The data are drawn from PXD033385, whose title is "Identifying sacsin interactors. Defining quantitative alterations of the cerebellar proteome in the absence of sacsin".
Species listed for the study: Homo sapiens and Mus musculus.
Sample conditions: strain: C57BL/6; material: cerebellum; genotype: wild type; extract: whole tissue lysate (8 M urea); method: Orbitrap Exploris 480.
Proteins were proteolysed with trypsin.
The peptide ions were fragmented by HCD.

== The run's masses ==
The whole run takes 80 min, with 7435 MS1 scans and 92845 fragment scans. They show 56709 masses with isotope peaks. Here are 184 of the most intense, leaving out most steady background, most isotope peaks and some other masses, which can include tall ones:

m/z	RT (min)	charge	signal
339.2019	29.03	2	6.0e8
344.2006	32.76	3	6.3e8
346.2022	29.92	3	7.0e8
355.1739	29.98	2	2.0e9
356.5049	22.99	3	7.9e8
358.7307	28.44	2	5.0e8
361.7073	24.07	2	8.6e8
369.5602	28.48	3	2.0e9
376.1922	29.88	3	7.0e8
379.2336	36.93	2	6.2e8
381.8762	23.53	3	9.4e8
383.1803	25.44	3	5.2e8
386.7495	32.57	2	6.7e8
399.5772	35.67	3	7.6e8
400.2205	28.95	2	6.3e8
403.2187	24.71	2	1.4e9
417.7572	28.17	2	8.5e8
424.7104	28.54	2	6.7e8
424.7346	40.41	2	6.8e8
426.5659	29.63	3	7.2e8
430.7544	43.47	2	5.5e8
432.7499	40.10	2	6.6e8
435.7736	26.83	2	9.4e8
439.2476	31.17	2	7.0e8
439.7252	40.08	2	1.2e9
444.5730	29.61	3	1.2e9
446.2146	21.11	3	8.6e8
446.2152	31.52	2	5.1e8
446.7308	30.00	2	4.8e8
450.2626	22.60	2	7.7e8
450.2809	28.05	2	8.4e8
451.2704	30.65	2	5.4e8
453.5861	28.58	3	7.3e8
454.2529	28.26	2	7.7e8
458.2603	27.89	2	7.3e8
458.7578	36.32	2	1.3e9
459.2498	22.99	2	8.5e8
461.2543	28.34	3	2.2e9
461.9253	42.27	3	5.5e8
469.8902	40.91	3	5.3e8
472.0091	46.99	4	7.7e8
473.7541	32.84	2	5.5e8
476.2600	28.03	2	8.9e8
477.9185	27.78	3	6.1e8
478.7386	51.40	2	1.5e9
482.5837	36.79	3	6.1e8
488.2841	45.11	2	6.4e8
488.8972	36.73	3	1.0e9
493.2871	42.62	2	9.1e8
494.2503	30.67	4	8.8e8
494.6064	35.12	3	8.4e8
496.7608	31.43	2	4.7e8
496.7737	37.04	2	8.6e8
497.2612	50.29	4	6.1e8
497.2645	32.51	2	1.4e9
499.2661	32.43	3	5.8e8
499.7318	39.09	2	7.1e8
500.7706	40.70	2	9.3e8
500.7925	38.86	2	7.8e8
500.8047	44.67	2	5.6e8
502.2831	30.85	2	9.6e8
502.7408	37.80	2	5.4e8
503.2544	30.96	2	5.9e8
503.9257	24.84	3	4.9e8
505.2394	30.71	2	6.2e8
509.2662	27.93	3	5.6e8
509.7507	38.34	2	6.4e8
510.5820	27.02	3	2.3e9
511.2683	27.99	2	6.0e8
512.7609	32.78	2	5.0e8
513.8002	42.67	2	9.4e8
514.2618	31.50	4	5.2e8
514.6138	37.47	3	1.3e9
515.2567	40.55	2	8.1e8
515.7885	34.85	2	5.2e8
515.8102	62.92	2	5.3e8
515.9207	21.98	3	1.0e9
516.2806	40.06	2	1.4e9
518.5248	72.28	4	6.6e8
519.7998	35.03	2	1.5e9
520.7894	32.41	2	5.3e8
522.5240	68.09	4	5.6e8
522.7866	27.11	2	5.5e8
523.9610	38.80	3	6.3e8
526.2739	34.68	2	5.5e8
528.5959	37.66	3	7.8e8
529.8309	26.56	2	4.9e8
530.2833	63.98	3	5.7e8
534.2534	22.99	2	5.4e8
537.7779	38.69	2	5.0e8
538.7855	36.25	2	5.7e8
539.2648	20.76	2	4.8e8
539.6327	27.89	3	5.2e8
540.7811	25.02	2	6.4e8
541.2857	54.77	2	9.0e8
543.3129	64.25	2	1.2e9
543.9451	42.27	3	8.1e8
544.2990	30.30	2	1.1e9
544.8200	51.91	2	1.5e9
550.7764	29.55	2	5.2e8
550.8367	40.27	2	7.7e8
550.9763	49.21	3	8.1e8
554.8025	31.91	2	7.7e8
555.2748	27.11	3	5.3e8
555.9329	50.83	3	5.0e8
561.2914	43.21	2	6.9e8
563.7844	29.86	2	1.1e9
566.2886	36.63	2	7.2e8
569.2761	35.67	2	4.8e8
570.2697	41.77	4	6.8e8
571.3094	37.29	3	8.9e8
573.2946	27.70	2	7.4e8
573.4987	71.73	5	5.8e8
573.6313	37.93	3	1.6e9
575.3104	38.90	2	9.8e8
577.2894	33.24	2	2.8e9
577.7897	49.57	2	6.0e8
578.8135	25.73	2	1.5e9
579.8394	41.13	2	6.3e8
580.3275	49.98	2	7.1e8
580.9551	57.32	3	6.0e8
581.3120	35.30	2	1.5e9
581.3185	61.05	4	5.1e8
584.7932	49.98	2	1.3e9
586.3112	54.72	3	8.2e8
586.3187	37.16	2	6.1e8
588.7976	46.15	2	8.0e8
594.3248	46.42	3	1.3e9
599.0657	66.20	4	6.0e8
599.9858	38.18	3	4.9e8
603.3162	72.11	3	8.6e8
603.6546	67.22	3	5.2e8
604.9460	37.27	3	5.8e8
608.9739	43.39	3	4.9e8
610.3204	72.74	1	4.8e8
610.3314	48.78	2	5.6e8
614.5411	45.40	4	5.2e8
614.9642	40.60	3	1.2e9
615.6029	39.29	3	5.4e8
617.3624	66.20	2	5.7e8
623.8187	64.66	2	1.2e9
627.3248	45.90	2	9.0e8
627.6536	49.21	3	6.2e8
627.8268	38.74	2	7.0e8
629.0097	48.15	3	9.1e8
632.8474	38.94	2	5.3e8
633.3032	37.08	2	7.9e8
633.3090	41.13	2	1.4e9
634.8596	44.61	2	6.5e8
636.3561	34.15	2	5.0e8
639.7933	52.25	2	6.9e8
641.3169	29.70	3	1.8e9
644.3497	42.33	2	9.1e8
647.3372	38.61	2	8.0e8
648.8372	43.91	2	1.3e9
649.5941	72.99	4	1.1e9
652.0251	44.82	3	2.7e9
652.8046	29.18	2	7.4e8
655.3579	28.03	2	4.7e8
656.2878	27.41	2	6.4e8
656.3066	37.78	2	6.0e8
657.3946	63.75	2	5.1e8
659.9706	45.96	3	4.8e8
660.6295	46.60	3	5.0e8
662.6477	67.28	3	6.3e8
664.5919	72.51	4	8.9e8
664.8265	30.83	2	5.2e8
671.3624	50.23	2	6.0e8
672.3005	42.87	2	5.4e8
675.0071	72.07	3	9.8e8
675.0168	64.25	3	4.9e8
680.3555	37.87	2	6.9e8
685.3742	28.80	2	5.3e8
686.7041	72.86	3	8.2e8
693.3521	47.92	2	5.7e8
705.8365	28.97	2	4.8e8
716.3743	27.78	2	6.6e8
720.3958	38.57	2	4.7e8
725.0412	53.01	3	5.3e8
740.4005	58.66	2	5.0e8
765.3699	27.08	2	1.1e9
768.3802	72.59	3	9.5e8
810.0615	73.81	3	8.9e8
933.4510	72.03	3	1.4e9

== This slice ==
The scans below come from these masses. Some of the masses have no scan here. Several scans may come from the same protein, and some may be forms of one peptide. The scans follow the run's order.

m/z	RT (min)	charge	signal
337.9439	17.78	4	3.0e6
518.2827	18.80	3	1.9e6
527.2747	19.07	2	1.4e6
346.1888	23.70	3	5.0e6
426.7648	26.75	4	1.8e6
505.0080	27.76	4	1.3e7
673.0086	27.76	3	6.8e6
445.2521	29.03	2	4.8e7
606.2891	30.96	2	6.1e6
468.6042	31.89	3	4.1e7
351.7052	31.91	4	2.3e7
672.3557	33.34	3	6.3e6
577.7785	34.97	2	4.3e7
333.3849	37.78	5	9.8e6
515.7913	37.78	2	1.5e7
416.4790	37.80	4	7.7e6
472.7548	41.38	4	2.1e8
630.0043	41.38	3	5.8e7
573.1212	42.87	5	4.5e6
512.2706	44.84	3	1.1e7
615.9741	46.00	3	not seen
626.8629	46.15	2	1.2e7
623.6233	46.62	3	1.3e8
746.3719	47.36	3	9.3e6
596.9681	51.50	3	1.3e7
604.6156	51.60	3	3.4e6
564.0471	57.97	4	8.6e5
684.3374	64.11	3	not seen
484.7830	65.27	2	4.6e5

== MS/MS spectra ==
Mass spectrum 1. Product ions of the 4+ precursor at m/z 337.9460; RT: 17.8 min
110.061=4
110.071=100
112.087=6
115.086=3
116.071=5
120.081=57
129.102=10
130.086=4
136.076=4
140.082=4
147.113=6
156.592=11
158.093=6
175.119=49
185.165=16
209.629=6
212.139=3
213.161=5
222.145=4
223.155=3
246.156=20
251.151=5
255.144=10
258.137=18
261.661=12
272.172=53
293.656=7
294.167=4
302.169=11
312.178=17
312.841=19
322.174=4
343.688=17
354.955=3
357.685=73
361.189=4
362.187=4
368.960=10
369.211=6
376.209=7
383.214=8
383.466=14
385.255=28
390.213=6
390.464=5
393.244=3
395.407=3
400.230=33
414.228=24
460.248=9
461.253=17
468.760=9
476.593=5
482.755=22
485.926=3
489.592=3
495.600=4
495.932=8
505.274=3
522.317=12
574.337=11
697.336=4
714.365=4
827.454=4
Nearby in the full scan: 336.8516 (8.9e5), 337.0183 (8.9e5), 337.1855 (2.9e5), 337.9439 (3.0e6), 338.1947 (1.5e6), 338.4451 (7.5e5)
Fragment annotation:
y1 +R: 175.119
y2 +P: 272.172
y3 +I: 385.255
y4 +H: 522.317
y4^2: 261.661
b4^2: 258.137
b5^2 +A: 293.656
b6 +Q: 714.365
b6^2: 357.685
b7 +I: 827.454
b7^2: 414.228
b8^2 +H: 482.755
b8^3: 322.174
y1-17: 158.093
y2-17: 255.144
b3-17: 383.214
b6-17: 697.336
int. IH-28: 223.155
int. IH: 251.151
Imm-H: 110.071
Imm-R-17: 112.087
Sequences that fit:
* RRSDAQIHIPR 90%

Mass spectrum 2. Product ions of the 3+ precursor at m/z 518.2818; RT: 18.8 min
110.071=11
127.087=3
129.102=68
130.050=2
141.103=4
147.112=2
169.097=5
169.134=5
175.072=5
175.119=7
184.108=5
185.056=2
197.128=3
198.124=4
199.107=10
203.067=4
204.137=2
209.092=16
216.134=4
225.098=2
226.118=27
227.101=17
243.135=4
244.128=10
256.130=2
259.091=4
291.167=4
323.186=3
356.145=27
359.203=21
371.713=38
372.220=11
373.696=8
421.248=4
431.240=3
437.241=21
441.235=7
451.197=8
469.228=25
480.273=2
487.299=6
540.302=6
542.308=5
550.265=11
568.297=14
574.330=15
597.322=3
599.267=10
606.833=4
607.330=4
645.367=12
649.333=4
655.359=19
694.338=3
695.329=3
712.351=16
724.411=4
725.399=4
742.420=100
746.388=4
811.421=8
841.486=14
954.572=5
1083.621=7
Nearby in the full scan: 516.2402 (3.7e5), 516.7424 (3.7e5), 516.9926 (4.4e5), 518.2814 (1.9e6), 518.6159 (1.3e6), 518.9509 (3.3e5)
Fragment annotation:
y1 +R: 175.119
y3 +PS: 359.203
y4 +K: 487.299
y5 +S: 574.330
y6 +A: 645.367
y6^2: 323.186
y7 +P: 742.420
y7^2: 371.713
y8 +V: 841.486
y8^2: 421.248
y9 +I: 954.572
y10 +E: 1083.621
y10^2: 542.308
y11^2 +E: 606.833
y12^2 +P: 655.359
y12^3: 437.241
b2 +DK: 244.128
b5 +PEE: 599.267
b6 +I: 712.351
b7 +V: 811.421
y7-18: 724.411
y7-17: 725.399
b2-18: 226.118
b2-17: 227.101
b6-18: 694.338
b6-17: 695.329
a2: 216.134
int. PA-28: 141.103
int. PA: 169.097
int. VP-28: 169.134
int. VP: 197.128
int. EI: 243.135
int. PAS: 256.130
int. EE: 259.091
int. PEE: 356.145
int. PEEI: 469.228
int. PEEIV: 568.297
y11^2 iso1: 607.330
Sequences that fit:
* DKPEEIVPASKPSR 98%

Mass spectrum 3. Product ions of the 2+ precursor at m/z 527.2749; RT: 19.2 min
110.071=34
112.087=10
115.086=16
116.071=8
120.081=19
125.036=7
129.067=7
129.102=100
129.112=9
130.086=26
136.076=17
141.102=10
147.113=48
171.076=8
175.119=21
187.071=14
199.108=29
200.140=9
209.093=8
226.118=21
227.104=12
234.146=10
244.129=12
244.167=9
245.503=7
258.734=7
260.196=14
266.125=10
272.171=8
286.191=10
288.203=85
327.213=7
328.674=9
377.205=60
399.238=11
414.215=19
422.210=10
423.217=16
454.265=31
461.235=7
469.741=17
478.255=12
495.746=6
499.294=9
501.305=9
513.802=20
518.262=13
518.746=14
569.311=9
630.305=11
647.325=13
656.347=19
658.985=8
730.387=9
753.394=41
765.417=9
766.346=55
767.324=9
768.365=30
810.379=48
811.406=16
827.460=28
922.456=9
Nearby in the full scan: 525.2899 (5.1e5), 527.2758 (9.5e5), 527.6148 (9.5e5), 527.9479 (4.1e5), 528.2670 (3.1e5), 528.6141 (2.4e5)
Fragment annotation: none made
Sequences that fit: no reliable match

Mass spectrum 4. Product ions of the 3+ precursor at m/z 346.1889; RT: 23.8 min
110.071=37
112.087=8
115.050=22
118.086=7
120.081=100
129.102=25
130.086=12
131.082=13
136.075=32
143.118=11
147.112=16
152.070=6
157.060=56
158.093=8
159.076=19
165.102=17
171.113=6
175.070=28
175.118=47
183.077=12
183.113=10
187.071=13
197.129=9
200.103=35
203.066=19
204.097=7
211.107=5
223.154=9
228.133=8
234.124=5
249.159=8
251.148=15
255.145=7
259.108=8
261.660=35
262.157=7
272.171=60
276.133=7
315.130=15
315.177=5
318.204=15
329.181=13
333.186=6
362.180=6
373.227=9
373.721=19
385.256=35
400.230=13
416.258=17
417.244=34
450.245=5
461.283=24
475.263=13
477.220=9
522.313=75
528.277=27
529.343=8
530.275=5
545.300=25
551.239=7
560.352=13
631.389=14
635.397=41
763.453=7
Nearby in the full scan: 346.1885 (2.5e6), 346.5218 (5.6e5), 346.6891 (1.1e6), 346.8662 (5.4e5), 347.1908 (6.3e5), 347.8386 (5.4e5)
Relative to scan 1, this peptide measures about 312.21 Da lighter. The peaks in common include scan 1's y1, y2, y3, y4 and y4^2.
Fragment annotation:
y1 +R: 175.118
y2 +P: 272.171
y3 +I: 385.256
y4 +H: 522.313
y4^2: 261.660
y5 +I: 635.397
y5^2: 318.204
y6 +Q: 763.453
y8^2 +DA: 475.263
b2 +SD: 203.066
y1-17: 158.093
y2-17: 255.145
y6-17^2: 373.721
a2: 175.070
int. DAQ: 315.130
int. AQIH: 450.245
int. IHIP: 461.283
Imm-H: 110.071
Imm-R-17: 112.087
Sequences that fit:
* SDAQIHIPR 99%

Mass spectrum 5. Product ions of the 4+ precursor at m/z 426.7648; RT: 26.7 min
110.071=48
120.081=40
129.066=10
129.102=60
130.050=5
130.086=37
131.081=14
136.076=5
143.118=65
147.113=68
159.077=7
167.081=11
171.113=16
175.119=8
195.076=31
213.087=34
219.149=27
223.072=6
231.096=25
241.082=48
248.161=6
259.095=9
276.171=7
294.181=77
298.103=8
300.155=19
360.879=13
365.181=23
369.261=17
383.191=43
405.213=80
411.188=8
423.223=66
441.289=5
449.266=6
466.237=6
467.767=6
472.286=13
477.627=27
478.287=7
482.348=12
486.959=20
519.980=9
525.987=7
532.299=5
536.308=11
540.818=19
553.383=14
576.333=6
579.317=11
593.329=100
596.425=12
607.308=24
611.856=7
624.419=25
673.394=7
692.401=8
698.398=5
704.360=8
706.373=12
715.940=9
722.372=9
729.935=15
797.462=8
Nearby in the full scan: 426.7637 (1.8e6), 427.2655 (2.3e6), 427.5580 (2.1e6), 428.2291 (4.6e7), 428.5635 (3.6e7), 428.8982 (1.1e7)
Fragment annotation:
y1 +K: 147.113
y9^2: 472.286
y10^2 +H: 540.818
y10^3: 360.879
y11^2 +A: 576.333
y12^2 +A: 611.856
b3 +RVL: 369.261
b4 +I: 482.348
b5 +A: 553.383
b6 +A: 624.419
b13^2: 673.394
b13^3: 449.266
b14^2 +I: 729.935
b14^3: 486.959
b15^3 +V: 519.980
y1-18: 129.102
y1-17: 130.086
y10-17^2: 532.299
y14-18^2: 715.940
b2-17^2: 120.081
a6: 596.425
Imm-H: 110.071
Sequences that fit:
* RVLIAAHGNSLRGIVK 99%

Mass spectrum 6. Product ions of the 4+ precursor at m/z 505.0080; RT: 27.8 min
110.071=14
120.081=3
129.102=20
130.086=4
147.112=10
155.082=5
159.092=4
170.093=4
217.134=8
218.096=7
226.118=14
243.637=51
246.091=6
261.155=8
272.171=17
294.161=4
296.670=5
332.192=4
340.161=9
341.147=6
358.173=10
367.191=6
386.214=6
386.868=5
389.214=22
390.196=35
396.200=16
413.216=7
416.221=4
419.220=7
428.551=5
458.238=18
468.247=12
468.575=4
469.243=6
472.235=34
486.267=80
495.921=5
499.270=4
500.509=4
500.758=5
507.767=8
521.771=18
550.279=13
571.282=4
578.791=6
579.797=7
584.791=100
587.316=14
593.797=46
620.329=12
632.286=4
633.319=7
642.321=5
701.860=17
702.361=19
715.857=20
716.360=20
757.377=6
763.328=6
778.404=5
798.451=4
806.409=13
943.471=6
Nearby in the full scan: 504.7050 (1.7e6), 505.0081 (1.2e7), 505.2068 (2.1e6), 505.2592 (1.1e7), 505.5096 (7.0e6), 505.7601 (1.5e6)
Fragment annotation:
y1 +K: 147.112
y2 +N: 261.155
y3 +A: 332.192
y4 +G: 389.214
y5 +P: 486.267
y5^2: 243.637
y6 +T: 587.316
y6^2: 294.161
y8^2 +PF: 416.221
b3 +RTQ: 386.214
b5 +PH: 620.329
b6 +W: 806.409
b7 +H: 943.471
b7^2: 472.235
b8^2 +V: 521.771
b9^2 +G: 550.279
b9^3: 367.191
b10^2 +S: 593.797
b10^3: 396.200
b11^2 +P: 642.321
b11^3: 428.551
b12^2 +F: 715.857
y1-18: 129.102
y1-17: 130.086
y5-17: 469.243
b10-18^2: 584.791
b11-18^2: 633.319
b13-18^2: 757.377
prec-18^4: 500.509
int. PG: 155.082
int. QP: 226.118
int. PGAN: 340.161
Imm-H: 110.071
Imm-F: 120.081
Imm-W: 159.092
prec-18^4 iso1: 500.758
b12^2 iso1: 716.360
Sequences that fit:
* RTQPHWHVGSPFTPGANK 99%

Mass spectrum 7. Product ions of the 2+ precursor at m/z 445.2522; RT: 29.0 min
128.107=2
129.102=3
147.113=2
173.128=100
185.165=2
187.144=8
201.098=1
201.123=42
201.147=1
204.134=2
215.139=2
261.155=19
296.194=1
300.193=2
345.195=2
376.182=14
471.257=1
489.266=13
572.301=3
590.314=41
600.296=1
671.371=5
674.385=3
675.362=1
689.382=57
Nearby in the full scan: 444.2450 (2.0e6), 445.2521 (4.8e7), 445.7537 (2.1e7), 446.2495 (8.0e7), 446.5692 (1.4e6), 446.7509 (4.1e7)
Fragment annotation:
y1 +K: 147.113
y2 +G: 204.134
y3 +G: 261.155
y4 +D: 376.182
y5 +L: 489.266
y6 +T: 590.314
y7 +V: 689.382
y7^2: 345.195
b2 +SL: 201.123
b3 +V: 300.193
y1-18: 129.102
y5-18: 471.257
y6-18: 572.301
y7-18: 671.371
a2: 173.128
int. TL-28: 187.144
int. TL: 215.139
Sequences that fit:
* SLVTLDGGK 65%
* SIVTLDGGK 30%
Leucine and isoleucine cannot be told apart here.

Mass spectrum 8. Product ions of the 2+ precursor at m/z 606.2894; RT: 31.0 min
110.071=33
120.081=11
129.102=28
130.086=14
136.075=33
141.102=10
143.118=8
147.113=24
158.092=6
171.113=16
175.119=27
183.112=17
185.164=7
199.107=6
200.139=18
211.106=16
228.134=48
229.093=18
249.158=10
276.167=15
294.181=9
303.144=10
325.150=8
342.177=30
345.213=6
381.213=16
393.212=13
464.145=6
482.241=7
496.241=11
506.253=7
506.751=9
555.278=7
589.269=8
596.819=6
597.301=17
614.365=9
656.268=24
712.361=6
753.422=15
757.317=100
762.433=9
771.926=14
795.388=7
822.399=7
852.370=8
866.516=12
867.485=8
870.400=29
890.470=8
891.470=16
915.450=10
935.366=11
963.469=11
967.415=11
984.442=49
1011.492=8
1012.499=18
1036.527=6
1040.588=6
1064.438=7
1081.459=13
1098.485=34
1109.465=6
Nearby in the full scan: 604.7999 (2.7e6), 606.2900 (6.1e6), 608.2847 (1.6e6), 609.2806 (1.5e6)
Fragment annotation:
y1 +K: 147.113
y2 +F: 294.181
y3 +S: 381.213
y4 +D: 496.241
y5 +C[Carbamidomethyl]: 656.268
y6 +T: 757.317
y7 +I: 870.400
y8 +N: 984.442
y9 +N: 1098.485
b2 +IN: 228.134
b3 +N: 342.177
y1-18: 129.102
y1-17: 130.086
y8-17: 967.415
y9-17: 1081.459
b2-17: 211.106
b3-17: 325.150
a2: 200.139
int. NN: 229.093
int. TC[Carbamidomethyl]DS: 464.145
Imm-F: 120.081
Sequences that fit:
* INNITC[Carbamidomethyl]DSFK 99%

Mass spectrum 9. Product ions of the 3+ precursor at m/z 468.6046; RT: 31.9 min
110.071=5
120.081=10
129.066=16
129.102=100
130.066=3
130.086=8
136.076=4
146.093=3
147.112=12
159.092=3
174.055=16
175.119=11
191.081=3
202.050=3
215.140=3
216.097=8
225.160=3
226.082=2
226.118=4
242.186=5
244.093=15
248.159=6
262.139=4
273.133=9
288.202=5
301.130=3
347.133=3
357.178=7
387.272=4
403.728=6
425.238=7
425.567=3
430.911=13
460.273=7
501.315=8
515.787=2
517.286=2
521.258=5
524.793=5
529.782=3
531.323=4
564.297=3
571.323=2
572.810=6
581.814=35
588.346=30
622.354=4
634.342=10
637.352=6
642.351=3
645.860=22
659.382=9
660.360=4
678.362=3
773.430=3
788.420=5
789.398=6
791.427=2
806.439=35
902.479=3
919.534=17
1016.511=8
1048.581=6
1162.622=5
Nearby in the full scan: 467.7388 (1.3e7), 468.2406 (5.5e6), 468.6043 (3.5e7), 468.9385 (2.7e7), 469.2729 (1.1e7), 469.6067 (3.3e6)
Fragment annotation:
y1 +K: 147.112
y2 +D: 262.139
y4 +RL: 531.323
y5 +Q: 659.382
y6^2 +F: 403.728
y7 +L: 919.534
y7^2: 460.273
y8 +E: 1048.581
y8^2: 524.793
y9 +N: 1162.622
y9^2: 581.814
y10^2 +K: 645.860
y10^3: 430.911
b2 +LK: 242.186
y1-18: 129.102
y1-17: 130.086
y5-17: 642.351
y8-18^2: 515.787
y9-18^2: 572.810
y10-17^2: 637.352
b2-17: 225.160
int. NEL: 357.178
Imm-F: 120.081
Sequences that fit:
* LKNELFQRLDK 99%

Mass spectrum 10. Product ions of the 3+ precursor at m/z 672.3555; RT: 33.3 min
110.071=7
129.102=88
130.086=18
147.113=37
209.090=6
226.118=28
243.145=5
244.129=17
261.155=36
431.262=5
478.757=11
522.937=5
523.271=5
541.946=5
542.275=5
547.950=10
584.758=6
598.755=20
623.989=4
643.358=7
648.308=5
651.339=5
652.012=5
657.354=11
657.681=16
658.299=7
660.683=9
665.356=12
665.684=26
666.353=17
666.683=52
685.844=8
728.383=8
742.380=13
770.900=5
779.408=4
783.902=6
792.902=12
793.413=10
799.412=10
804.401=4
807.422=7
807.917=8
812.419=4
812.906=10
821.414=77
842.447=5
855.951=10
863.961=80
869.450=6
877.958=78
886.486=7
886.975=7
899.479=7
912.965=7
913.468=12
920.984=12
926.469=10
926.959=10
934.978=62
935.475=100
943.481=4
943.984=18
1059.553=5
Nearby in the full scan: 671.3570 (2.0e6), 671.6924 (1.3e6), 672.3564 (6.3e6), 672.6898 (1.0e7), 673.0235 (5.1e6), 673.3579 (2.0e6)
Fragment annotation:
y1 +K: 147.113
y2 +N: 261.155
y4 +GL: 431.262
y10: 1059.553
b7^2: 478.757
b11^2: 685.844
b12^2 +L: 742.380
b13^2 +T: 792.902
b14^2 +G: 821.414
b15^2 +L: 877.958
b16^2 +N: 934.978
y1-18: 129.102
y1-17: 130.086
y2-18: 243.145
y2-17: 244.129
y15-17^2: 855.951
b13-18^2: 783.902
b14-17^2: 812.906
b15-17^2: 869.450
b16-17^2: 926.469
prec-18^3: 666.353
prec-17^3: 666.683
Imm-H: 110.071
b16^2 iso1: 935.475
Sequences that fit:
* TWRLNERHYGGLTGLNK 90%

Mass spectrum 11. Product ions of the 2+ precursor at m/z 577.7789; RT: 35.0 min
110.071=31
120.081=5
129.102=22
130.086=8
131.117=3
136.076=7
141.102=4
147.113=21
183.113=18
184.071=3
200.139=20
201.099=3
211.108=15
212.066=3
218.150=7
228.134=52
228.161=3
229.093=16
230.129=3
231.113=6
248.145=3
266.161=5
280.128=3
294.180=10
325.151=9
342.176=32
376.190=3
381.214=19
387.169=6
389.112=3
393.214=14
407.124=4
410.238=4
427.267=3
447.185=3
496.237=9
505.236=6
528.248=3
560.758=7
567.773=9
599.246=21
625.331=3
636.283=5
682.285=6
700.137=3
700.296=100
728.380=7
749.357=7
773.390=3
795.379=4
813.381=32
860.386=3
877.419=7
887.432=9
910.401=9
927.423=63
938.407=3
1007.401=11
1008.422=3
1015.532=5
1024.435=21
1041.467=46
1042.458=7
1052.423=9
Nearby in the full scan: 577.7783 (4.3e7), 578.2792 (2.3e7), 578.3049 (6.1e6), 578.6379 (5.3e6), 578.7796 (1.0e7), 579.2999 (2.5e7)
Compared with scan 8, this peptide measures about 57.02 Da lighter. The peaks in common include scan 8's b2, b3, y1, y2, y3 and y4. Moved by the same mass: that scan's y5 to 599.246, y6 to 700.296, y7 to 813.381, y8 to 927.423, y9 to 1041.467.
Fragment annotation:
y1 +K: 147.113
y2 +F: 294.180
y3 +S: 381.214
y4 +D: 496.237
y5 +C: 599.246
y6 +T: 700.296
y7 +I: 813.381
y8 +N: 927.423
y9 +N: 1041.467
b2 +IN: 228.134
b3 +N: 342.176
y1-18: 129.102
y1-17: 130.086
y6-18: 682.285
y8-17: 910.401
y9-17: 1024.435
b2-17: 211.108
b3-17: 325.151
a2: 200.139
int. NN-28: 201.099
int. NN: 229.093
int. TCDS: 407.124
Imm-F: 120.081
Sequences that fit:
* INNITCDSFK 99%

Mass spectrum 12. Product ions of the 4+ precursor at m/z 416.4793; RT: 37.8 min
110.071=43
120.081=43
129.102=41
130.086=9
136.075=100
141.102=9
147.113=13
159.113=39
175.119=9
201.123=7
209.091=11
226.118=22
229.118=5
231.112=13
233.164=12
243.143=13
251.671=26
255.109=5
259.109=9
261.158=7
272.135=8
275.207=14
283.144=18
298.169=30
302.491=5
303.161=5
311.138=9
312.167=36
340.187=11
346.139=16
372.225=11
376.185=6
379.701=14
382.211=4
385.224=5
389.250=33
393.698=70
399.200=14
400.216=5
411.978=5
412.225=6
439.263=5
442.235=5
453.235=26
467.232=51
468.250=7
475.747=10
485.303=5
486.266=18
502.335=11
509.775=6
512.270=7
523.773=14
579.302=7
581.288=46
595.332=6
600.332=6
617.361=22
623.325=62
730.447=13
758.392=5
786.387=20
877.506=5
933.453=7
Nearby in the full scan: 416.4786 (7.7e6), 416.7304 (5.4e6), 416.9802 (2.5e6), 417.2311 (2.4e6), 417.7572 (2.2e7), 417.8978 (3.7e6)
Fragment annotation:
y1 +K: 147.113
y2 +K: 275.207
y3 +N: 389.250
y4 +L: 502.335
y4^2: 251.671
y5 +D: 617.361
y6 +I: 730.447
y7 +F: 877.506
y7^2: 439.263
b2 +DR: 272.135
b4 +IT: 486.266
b5 +H: 623.325
b5^2: 312.167
b6 +Y: 786.387
b6^2: 393.698
b7 +F: 933.453
b7^2: 467.232
b8^2 +I: 523.773
b9^2 +D: 581.288
y1-18: 129.102
y1-17: 130.086
y3-17: 372.225
y4-17: 485.303
y5-17: 600.332
b2-17: 255.109
b5-18^2: 303.161
a5: 595.332
a6: 758.392
prec-18^4: 411.978
prec-17^4: 412.225
int. ID-28: 201.123
int. ID: 229.118
int. FI-28: 233.164
int. NK: 243.143
int. FI: 261.158
int. YF-28: 283.144
int. YF: 311.138
int. FID: 376.185
Imm-H: 110.071
Imm-F: 120.081
Imm-Y: 136.075
Sequences that fit:
* DRITHYFIDLNKK 99%

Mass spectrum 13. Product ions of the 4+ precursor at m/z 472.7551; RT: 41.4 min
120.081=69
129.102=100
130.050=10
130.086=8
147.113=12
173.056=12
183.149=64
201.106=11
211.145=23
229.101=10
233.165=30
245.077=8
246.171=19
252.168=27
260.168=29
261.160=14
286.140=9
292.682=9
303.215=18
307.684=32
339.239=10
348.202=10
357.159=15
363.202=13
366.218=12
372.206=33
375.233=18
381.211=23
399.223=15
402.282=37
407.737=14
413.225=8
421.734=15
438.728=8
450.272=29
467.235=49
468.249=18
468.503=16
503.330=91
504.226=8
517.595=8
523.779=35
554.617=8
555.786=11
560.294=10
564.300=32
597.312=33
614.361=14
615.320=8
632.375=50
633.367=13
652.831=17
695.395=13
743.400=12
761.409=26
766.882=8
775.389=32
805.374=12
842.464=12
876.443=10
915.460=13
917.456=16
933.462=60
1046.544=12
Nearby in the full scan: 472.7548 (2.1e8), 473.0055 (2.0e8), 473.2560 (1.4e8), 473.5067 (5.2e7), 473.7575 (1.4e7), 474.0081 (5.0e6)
Fragment annotation:
y1 +K: 147.113
y2 +R: 303.215
y3 +V: 402.282
y4 +T: 503.330
y4^2: 252.168
y5 +E: 632.375
y6 +E: 761.409
y6^2: 381.211
y7 +D: 876.443
y7^2: 438.728
y8 +G: 933.462
y8^2: 467.235
y9 +L: 1046.544
y9^2: 523.779
y10^2 +F: 597.312
y13^2 +PMQ: 775.389
b2 +PI: 211.145
b3 +K: 339.239
b6 +PMQ: 695.395
b6^2: 348.202
b7 +F: 842.464
b7^2: 421.734
b10^2 +LGD: 564.300
y1-18: 129.102
y1-17: 130.086
y5-18: 614.361
y5-18^2: 307.684
y6-18: 743.400
y6-18^2: 372.206
y8-18: 915.460
y11-17^2: 652.831
y13-17^2: 766.882
b7-17^2: 413.225
b10-17^2: 555.786
a2: 183.149
prec-18^4: 468.249
prec-17^4: 468.503
int. GD: 173.056
int. PM-28: 201.106
int. PM: 229.101
int. FL-28: 233.165
int. DE: 245.077
int. FL: 261.160
int. LGD: 286.140
int. PMQ: 357.159
int. PMQF: 504.226
Imm-F: 120.081
Sequences that fit:
* PIKPMQFLGDEETVRK 99%

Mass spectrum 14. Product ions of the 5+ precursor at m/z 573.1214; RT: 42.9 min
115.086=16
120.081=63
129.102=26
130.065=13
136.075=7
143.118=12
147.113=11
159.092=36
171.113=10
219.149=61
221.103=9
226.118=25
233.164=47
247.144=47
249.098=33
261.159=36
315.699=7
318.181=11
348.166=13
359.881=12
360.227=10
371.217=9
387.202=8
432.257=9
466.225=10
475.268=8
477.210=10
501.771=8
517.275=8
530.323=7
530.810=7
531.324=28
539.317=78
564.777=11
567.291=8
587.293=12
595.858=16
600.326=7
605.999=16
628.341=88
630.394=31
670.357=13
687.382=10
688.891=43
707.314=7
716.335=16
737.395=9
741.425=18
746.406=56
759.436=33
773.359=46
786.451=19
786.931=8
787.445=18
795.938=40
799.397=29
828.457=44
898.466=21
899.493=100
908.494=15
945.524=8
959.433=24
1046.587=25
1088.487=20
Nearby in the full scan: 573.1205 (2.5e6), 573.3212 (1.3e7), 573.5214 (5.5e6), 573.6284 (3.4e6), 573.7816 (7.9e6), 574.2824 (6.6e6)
Fragment annotation:
y1 +K: 147.113
y9^2: 539.317
y9^3: 359.881
y10^2 +I: 595.858
y12^2 +GE: 688.891
y13^2 +D: 746.406
y14^2 +V: 795.938
y16^2 +PQ: 908.494
y16^3: 605.999
b2 +LF: 261.159
b3 +V: 360.227
y1-18: 129.102
y13-18^2: 737.395
y14-18^2: 786.931
y16-18^2: 899.493
a2: 233.164
int. FVA: 318.181
int. KPYQ: 517.275
Imm-F: 120.081
Imm-Y: 136.075
Sequences that fit:
* LFVAVKPYQPQVDGEIPLHRGDRVK 90%

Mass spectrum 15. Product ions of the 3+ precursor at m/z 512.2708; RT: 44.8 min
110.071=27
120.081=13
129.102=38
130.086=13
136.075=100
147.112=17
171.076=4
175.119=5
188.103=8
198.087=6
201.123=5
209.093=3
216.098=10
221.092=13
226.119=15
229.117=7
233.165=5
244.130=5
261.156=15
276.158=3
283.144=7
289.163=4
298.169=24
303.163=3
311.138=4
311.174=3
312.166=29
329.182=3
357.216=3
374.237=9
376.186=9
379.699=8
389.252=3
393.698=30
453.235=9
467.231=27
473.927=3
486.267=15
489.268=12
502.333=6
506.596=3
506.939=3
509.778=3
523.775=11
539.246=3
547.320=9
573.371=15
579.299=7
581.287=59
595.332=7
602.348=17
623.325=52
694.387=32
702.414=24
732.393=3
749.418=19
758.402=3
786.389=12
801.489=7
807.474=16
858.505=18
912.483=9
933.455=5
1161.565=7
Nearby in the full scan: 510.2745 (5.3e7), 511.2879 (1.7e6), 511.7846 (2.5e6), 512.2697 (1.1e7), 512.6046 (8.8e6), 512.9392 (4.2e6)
Against scan 12, the neutral mass is about 128.10 Da lighter. Shared peaks include scan 12's b5^2, b6, b6^2, b7, b7^2, b8^2, b9^2 and y1. Moved by the same mass: that scan's y3 to 261.156 (y2 here), y4 to 374.237 (y3 here), y5 to 489.268 (y4 here), y6 to 602.348 (y5 here), y7 to 749.418 (y6 here).
Fragment annotation:
y1 +K: 147.112
y2 +N: 261.156
y3 +L: 374.237
y4 +D: 489.268
y5 +I: 602.348
y6 +F: 749.418
y7 +Y: 912.483
y11^3: 473.927
b4: 486.267
b5 +H: 623.325
b5^2: 312.166
b6 +Y: 786.389
b6^2: 393.698
b7 +F: 933.455
b7^2: 467.231
b8^2 +I: 523.775
b9 +D: 1161.565
b9^2: 581.287
y1-18: 129.102
y1-17: 130.086
y2-17: 244.130
y3-17: 357.216
y6-17: 732.393
b5-18^2: 303.163
a5: 595.332
prec-17^3: 506.596
int. ID-28: 201.123
int. ID: 229.117
int. YF-28: 283.144
int. YF: 311.138
int. FID: 376.186
int. YFID: 539.246
Imm-H: 110.071
Imm-F: 120.081
Imm-Y: 136.075
Sequences that fit:
* DRITHYFIDLNK 98%

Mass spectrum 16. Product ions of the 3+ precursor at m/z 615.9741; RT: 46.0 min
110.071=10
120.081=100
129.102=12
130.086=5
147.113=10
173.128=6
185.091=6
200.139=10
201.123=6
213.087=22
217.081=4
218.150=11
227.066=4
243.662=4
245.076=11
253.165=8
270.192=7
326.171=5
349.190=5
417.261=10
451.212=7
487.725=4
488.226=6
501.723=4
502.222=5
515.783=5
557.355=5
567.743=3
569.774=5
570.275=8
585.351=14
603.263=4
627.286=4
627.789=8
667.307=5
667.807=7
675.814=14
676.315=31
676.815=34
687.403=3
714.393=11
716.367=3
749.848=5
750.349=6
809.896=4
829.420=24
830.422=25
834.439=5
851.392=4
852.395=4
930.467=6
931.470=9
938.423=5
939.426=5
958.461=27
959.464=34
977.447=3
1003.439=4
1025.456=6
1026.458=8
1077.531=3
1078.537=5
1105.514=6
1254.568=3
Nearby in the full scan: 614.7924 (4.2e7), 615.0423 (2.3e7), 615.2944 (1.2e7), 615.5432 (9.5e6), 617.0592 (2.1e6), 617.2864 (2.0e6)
Fragment annotation:
y1 +K: 147.113
y8: 977.447
y9 +Q: 1105.514
y14^2: 809.896
y1-18: 129.102
y1-17: 130.086
a2: 200.139
Sequences that fit:
* NLSLEAIQLC[Carbamidomethyl]DRDGNK 90%
Apparently also in the isolation window: LRFPAEDEFPDLSSHNNHMAK, 4+, precursor 614.54. Ions: y2 218.150, b2 270.192, y3 349.190, b3 417.261, b5 585.351, b6 714.393, b7 829.420, y7 851.392, y8 938.423, b8 958.461, y9 1025.456

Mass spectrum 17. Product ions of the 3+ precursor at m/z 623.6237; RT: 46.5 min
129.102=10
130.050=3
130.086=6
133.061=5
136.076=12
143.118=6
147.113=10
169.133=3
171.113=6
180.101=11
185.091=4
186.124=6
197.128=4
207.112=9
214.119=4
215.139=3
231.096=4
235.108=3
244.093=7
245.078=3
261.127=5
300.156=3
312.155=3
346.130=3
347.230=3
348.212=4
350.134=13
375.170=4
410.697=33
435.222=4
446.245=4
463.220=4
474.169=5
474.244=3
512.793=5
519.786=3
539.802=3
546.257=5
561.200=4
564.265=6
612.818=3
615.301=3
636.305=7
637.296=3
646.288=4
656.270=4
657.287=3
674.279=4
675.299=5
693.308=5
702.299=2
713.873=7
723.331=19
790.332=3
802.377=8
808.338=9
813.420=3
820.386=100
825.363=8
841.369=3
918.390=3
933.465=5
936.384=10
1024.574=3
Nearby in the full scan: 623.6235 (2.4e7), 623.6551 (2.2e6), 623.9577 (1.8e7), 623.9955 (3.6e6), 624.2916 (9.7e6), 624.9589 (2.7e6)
Fragment annotation:
y1 +K: 147.113
y3 +SL: 347.230
y5 +C[Carbamidomethyl]E: 636.305
y6 +S: 723.331
y7 +P: 820.386
y7^2: 410.697
y8 +L: 933.465
b2 +YA: 235.108
b3 +D: 350.134
b4 +L: 463.220
b5 +T: 564.265
b6 +E: 693.308
b7 +D: 808.338
b8 +Q: 936.384
y1-18: 129.102
y1-17: 130.086
y7-18: 802.377
b5-18: 546.257
b6-18: 675.299
b7-18: 790.332
b8-18: 918.390
a2: 207.112
a4: 435.222
int. PS: 185.091
int. LT-18: 197.128
int. LT: 215.139
int. TE: 231.096
int. DQ: 244.093
int. ED: 245.078
int. ADL: 300.156
int. PSC[Carbamidomethyl]ES: 561.200
int. PSC[Carbamidomethyl]ESL: 674.279
Imm-Y: 136.076
Sequences that fit:
* YADLTEDQLPSC[Carbamidomethyl]ESLK 99%

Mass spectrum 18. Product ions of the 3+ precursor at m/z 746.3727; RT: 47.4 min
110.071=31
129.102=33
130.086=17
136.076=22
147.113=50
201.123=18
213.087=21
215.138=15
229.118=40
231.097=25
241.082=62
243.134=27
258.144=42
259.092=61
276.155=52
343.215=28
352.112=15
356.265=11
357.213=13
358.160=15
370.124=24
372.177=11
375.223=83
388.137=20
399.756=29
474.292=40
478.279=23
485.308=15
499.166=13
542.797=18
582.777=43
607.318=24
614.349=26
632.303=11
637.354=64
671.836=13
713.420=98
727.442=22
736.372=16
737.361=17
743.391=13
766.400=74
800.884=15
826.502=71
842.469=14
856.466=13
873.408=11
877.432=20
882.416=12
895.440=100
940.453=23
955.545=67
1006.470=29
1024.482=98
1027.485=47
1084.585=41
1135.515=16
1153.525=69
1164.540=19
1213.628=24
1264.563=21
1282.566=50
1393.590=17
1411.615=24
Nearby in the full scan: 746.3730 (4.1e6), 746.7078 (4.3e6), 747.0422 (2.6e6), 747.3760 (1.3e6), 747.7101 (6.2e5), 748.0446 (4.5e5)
Fragment annotation:
y1 +K: 147.113
y2 +E: 276.155
y3 +V: 375.223
y4 +V: 474.292
y5 +Y: 637.354
y6 +E: 766.400
y7 +E: 895.440
y8 +E: 1024.482
y9 +E: 1153.525
y10 +E: 1282.566
y11 +E: 1411.615
b2^2 +KK: 129.102
b3 +V: 356.265
b4 +E: 485.308
b5 +E: 614.349
b6 +V: 713.420
b6^2: 357.213
b7 +L: 826.502
b8 +E: 955.545
b8^2: 478.279
b9 +E: 1084.585
b9^2: 542.797
b10 +E: 1213.628
b10^2: 607.318
b11^2 +E: 671.836
b13^2 +EE: 800.884
b14^2 +Y: 882.416
y1-17: 130.086
y2-18: 258.144
y7-18: 877.432
y8-18: 1006.470
y9-18: 1135.515
y10-18: 1264.563
y11-18: 1393.590
b14-18^2: 873.408
int. VE-28: 201.123
int. LE-28: 215.138
int. VE: 229.118
int. EE-28: 231.097
int. EE-18: 241.082
int. LE: 243.134
int. EE: 259.092
int. VEE: 358.160
int. EEE-18: 370.124
int. LEE: 372.177
int. EEE: 388.137
Imm-Y: 136.076
Sequences that fit:
* KKVEEVLEEEEEEYVVEK 99%

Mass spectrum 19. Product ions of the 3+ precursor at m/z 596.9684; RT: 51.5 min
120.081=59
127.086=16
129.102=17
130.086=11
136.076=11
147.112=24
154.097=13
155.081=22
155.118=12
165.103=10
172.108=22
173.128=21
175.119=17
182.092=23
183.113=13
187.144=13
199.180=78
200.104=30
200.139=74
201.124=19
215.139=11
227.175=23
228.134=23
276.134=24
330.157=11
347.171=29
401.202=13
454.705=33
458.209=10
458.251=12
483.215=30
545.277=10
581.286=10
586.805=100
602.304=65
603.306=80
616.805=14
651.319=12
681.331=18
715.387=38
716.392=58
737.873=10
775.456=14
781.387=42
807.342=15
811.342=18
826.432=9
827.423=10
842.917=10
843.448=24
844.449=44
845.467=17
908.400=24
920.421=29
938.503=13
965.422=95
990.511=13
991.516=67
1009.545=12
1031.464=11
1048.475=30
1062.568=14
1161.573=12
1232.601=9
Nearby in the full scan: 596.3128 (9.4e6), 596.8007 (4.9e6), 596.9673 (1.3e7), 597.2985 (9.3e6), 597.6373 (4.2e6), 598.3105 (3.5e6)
Relative to scan 16, this peptide measures about 57.02 Da lighter. Recurring here: that scan's y1. Moved by the same mass, divided by the ion's charge: that scan's y8 to 920.421, y9 to 1048.475, y14^2 to 781.387.
Fragment annotation:
y1 +K: 147.112
y7: 807.342
y8 +L: 920.421
y9 +Q: 1048.475
y10 +I: 1161.573
y10^2: 581.286
y11 +A: 1232.601
y11^2: 616.805
y12^2 +E: 681.331
y13^2 +L: 737.873
y14^2 +S: 781.387
b2 +NL: 228.134
y1-18: 129.102
y1-17: 130.086
y9-17: 1031.464
a2: 200.139
Sequences that fit:
* NLSLEAIQLCDRDGNK 99%

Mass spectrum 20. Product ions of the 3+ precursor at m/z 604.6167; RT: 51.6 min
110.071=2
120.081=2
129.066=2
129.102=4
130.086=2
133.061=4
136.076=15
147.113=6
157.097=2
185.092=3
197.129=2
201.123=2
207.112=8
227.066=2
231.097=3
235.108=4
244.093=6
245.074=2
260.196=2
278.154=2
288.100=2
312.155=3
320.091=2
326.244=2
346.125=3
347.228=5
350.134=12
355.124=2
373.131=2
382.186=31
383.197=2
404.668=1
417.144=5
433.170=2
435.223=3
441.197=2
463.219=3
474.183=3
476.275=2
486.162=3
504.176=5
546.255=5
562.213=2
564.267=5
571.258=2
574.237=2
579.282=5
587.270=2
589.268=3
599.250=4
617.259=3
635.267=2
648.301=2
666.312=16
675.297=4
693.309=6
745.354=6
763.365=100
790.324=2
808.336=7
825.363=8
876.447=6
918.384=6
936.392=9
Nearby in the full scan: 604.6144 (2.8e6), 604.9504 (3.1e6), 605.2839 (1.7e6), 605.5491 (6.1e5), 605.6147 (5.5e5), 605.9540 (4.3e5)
Relative to scan 17, the neutral mass is about 57.02 Da lighter. Recurring here: scan 17's b3, b4, b5, b6, b7, b8, y1 and y3. Moved by the same mass, divided by the ion's charge: that scan's y5 to 579.282, y6 to 666.312, y7 to 763.365, y7^2 to 382.186, y8 to 876.447.
Fragment annotation:
y1 +K: 147.113
y2 +L: 260.196
y3 +S: 347.228
y4 +E: 476.275
y5 +C: 579.282
y6 +S: 666.312
y7 +P: 763.365
y7^2: 382.186
y8 +L: 876.447
b2 +YA: 235.108
b3 +D: 350.134
b4 +L: 463.219
b5 +T: 564.267
b6 +E: 693.309
b7 +D: 808.336
b8 +Q: 936.392
y1-18: 129.102
y1-17: 130.086
y6-18: 648.301
y7-18: 745.354
b5-18: 546.255
b6-18: 675.297
b7-18: 790.324
b8-18: 918.384
a2: 207.112
a4: 435.223
int. PS-28: 157.097
int. PS: 185.092
int. SL: 201.123
int. ED-18: 227.066
int. TE: 231.097
int. DQ: 244.093
int. ED: 245.074
int. PSC: 288.100
int. SCE: 320.091
int. TED: 346.125
int. PSCE: 417.144
int. TEDQ: 474.183
int. PSCES: 504.176
int. PSCESL: 617.259
Imm-Y: 136.076
Sequences that fit:
* YADLTEDQLPSCESLK 99%

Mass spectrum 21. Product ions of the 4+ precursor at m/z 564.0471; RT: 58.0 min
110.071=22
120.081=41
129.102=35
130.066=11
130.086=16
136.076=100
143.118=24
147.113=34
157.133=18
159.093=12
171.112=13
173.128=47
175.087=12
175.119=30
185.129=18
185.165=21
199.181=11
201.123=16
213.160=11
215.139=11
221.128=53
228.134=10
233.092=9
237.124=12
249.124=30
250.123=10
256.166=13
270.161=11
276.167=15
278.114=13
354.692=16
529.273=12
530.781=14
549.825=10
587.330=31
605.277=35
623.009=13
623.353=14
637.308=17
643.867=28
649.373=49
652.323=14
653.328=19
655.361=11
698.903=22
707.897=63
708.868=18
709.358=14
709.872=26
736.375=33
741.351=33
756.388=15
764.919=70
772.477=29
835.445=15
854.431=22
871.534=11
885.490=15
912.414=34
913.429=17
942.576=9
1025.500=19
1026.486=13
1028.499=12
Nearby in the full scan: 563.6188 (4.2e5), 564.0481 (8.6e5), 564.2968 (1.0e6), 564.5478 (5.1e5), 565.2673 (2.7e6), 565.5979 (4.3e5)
Fragment annotation:
y1 +R: 175.119
y2 +T: 276.167
y10^2: 653.328
y11^2 +I: 709.872
b2 +AV: 171.112
b6: 637.308
b7 +V: 736.375
b8 +V: 835.445
a2: 143.118
Imm-H: 110.071
Imm-W: 159.093
Sequences that fit:
* AVQHSNVVINLIGREW[Dioxidation]ETR 35%

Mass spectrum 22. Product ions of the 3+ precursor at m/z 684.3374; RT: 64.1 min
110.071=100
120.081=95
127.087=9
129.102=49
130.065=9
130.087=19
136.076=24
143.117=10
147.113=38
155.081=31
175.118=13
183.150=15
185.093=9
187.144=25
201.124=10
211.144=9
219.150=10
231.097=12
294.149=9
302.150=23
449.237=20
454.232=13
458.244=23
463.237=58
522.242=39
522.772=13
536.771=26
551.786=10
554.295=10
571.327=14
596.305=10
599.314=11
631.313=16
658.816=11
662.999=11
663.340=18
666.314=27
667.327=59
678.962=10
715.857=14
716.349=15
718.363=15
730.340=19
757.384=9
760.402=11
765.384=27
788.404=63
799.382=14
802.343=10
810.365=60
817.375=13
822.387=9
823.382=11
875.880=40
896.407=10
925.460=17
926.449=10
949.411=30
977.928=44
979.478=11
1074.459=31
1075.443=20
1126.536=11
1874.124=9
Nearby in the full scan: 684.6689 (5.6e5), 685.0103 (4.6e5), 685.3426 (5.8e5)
Fragment annotation:
y1 +K: 147.113
y2 +M[Oxidation]: 294.149
y4 +PM: 522.242
y6 +PV: 718.363
y8 +FN: 979.478
y9 +F: 1126.536
b7: 788.404
b8 +H: 925.460
b8^2: 463.237
b9^2 +F: 536.771
b11^2 +FN: 667.327
b12^2 +P: 715.857
b13^2 +V: 765.384
y1-18: 129.102
y1-17: 130.087
y4-64: 458.244
b8-18^2: 454.232
b11-17^2: 658.816
Imm-H: 110.071
Imm-F: 120.081
Sequences that fit:
* QDRFAGLHFFNPVPMM[Oxidation]K 90%
* QDRFAGLHFFNPVPM[Oxidation]MK 10%
Localization is not certain.

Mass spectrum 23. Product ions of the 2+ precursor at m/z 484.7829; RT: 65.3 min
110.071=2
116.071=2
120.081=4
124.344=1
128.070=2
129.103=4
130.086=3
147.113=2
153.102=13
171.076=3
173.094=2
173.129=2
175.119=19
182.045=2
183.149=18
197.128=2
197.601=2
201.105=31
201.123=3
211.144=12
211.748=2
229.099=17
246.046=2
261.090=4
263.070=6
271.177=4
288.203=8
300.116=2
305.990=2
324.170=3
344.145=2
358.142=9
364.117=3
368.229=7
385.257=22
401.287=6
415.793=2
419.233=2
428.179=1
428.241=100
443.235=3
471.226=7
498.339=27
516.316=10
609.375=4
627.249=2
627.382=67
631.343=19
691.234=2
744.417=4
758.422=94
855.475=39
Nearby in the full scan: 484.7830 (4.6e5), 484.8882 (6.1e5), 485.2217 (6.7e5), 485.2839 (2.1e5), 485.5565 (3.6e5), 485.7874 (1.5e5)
Fragment annotation:
y1 +R: 175.119
y2 +I: 288.203
y3 +P: 385.257
y4 +L: 498.339
b2 +[Acetyl]-M[Oxidation]A: 261.090
b3 +P: 358.142
b4 +L: 471.226
y2-17: 271.177
y3-17: 368.229
a4: 443.235
Sequences that fit:
* [Acetyl]-M[Oxidation]APLLPIR 99%

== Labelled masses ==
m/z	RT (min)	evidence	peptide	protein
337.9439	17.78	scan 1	RRSDAQIHIPR	Serpina1d
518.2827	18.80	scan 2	DKPEEIVPASKPSR	Shank2
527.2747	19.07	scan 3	no label	-
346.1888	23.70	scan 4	SDAQIHIPR	Serpina1d
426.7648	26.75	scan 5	RVLIAAHGNSLRGIVK	Pgam1 (or a close relative)
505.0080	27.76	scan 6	RTQPHWHVGSPFTPGANK	Shank2
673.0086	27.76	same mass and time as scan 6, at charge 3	RTQPHWHVGSPFTPGANK	Shank2
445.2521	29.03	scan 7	SLVTLDGGK (I or L uncertain)	Fabp3
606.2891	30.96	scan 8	INNITC[Carbamidomethyl]DSFK	Phyhipl
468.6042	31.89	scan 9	LKNELFQRLDK	Hadh
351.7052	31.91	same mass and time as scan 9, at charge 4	LKNELFQRLDK	Hadh
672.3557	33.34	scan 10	TWRLNERHYGGLTGLNK	Pgam1 (or a close relative)
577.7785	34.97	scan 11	INNITCDSFK	Phyhipl
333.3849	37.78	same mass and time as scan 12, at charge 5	DRITHYFIDLNKK	Phyhipl
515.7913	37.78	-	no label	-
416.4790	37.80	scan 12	DRITHYFIDLNKK	Phyhipl
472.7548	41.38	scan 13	PIKPMQFLGDEETVRK	Pgam1
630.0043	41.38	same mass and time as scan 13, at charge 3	PIKPMQFLGDEETVRK	Pgam1
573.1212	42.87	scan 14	LFVAVKPYQPQVDGEIPLHRGDRVK	Shank2
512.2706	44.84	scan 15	DRITHYFIDLNK	Phyhipl
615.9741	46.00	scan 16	NLSLEAIQLC[Carbamidomethyl]DRDGNK	Phyhipl
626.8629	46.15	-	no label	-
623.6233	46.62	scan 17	YADLTEDQLPSC[Carbamidomethyl]ESLK	Pgam1
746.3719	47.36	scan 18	KKVEEVLEEEEEEYVVEK	Cbx1
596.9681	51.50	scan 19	NLSLEAIQLCDRDGNK	Phyhipl
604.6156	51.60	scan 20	YADLTEDQLPSCESLK	Pgam1
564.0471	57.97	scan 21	AVQHSNVVINLIGREW[Dioxidation]ETR (only a guess)	Ndufa9, if the peptide is right
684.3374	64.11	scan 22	QDRFAGLHFFNPVPMM[Oxidation]K (site uncertain)	Hadh
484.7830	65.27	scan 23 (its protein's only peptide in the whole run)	[Acetyl]-M[Oxidation]APLLPIR	UPK2 (rests on one peptide)

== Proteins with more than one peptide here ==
- Scans 1 and 4: 2 peptides of Alpha-1-antitrypsin 1-4 (Serpina1d, Q00897). These scans cover residues 298-308 of its 413 residues.
- Scans 2, 6 and 14: 3 peptides of SH3 and multiple ankyrin repeat domains protein 2 (Shank2, Q80Z38). These scans cover residues 111-128, 151-175 and 395-408 of its 1476 residues.
- Scans 5, 10, 13, 17 and 20: 4 peptides of Phosphoglycerate mutase 1 (Pgam1, Q9DBJ1). These scans cover residues 84-100, 142-157, 180-195 and 226-241 of its 254 residues. 2 of the peptides could also come from a close relative.
- Scans 8, 11, 12, 15, 16 and 19: 4 peptides of Phytanoyl-CoA hydroxylase-interacting protein-like (Phyhipl, Q8BGT8). These scans cover residues 22-37, 57-66 and 77-89 of its 375 residues.
- Scans 9 and 22: 2 peptides of Hydroxyacyl-coenzyme A dehydrogenase, mitochondrial (Hadh, Q61425). These scans cover residues 126-136 and 163-179 of its 314 residues.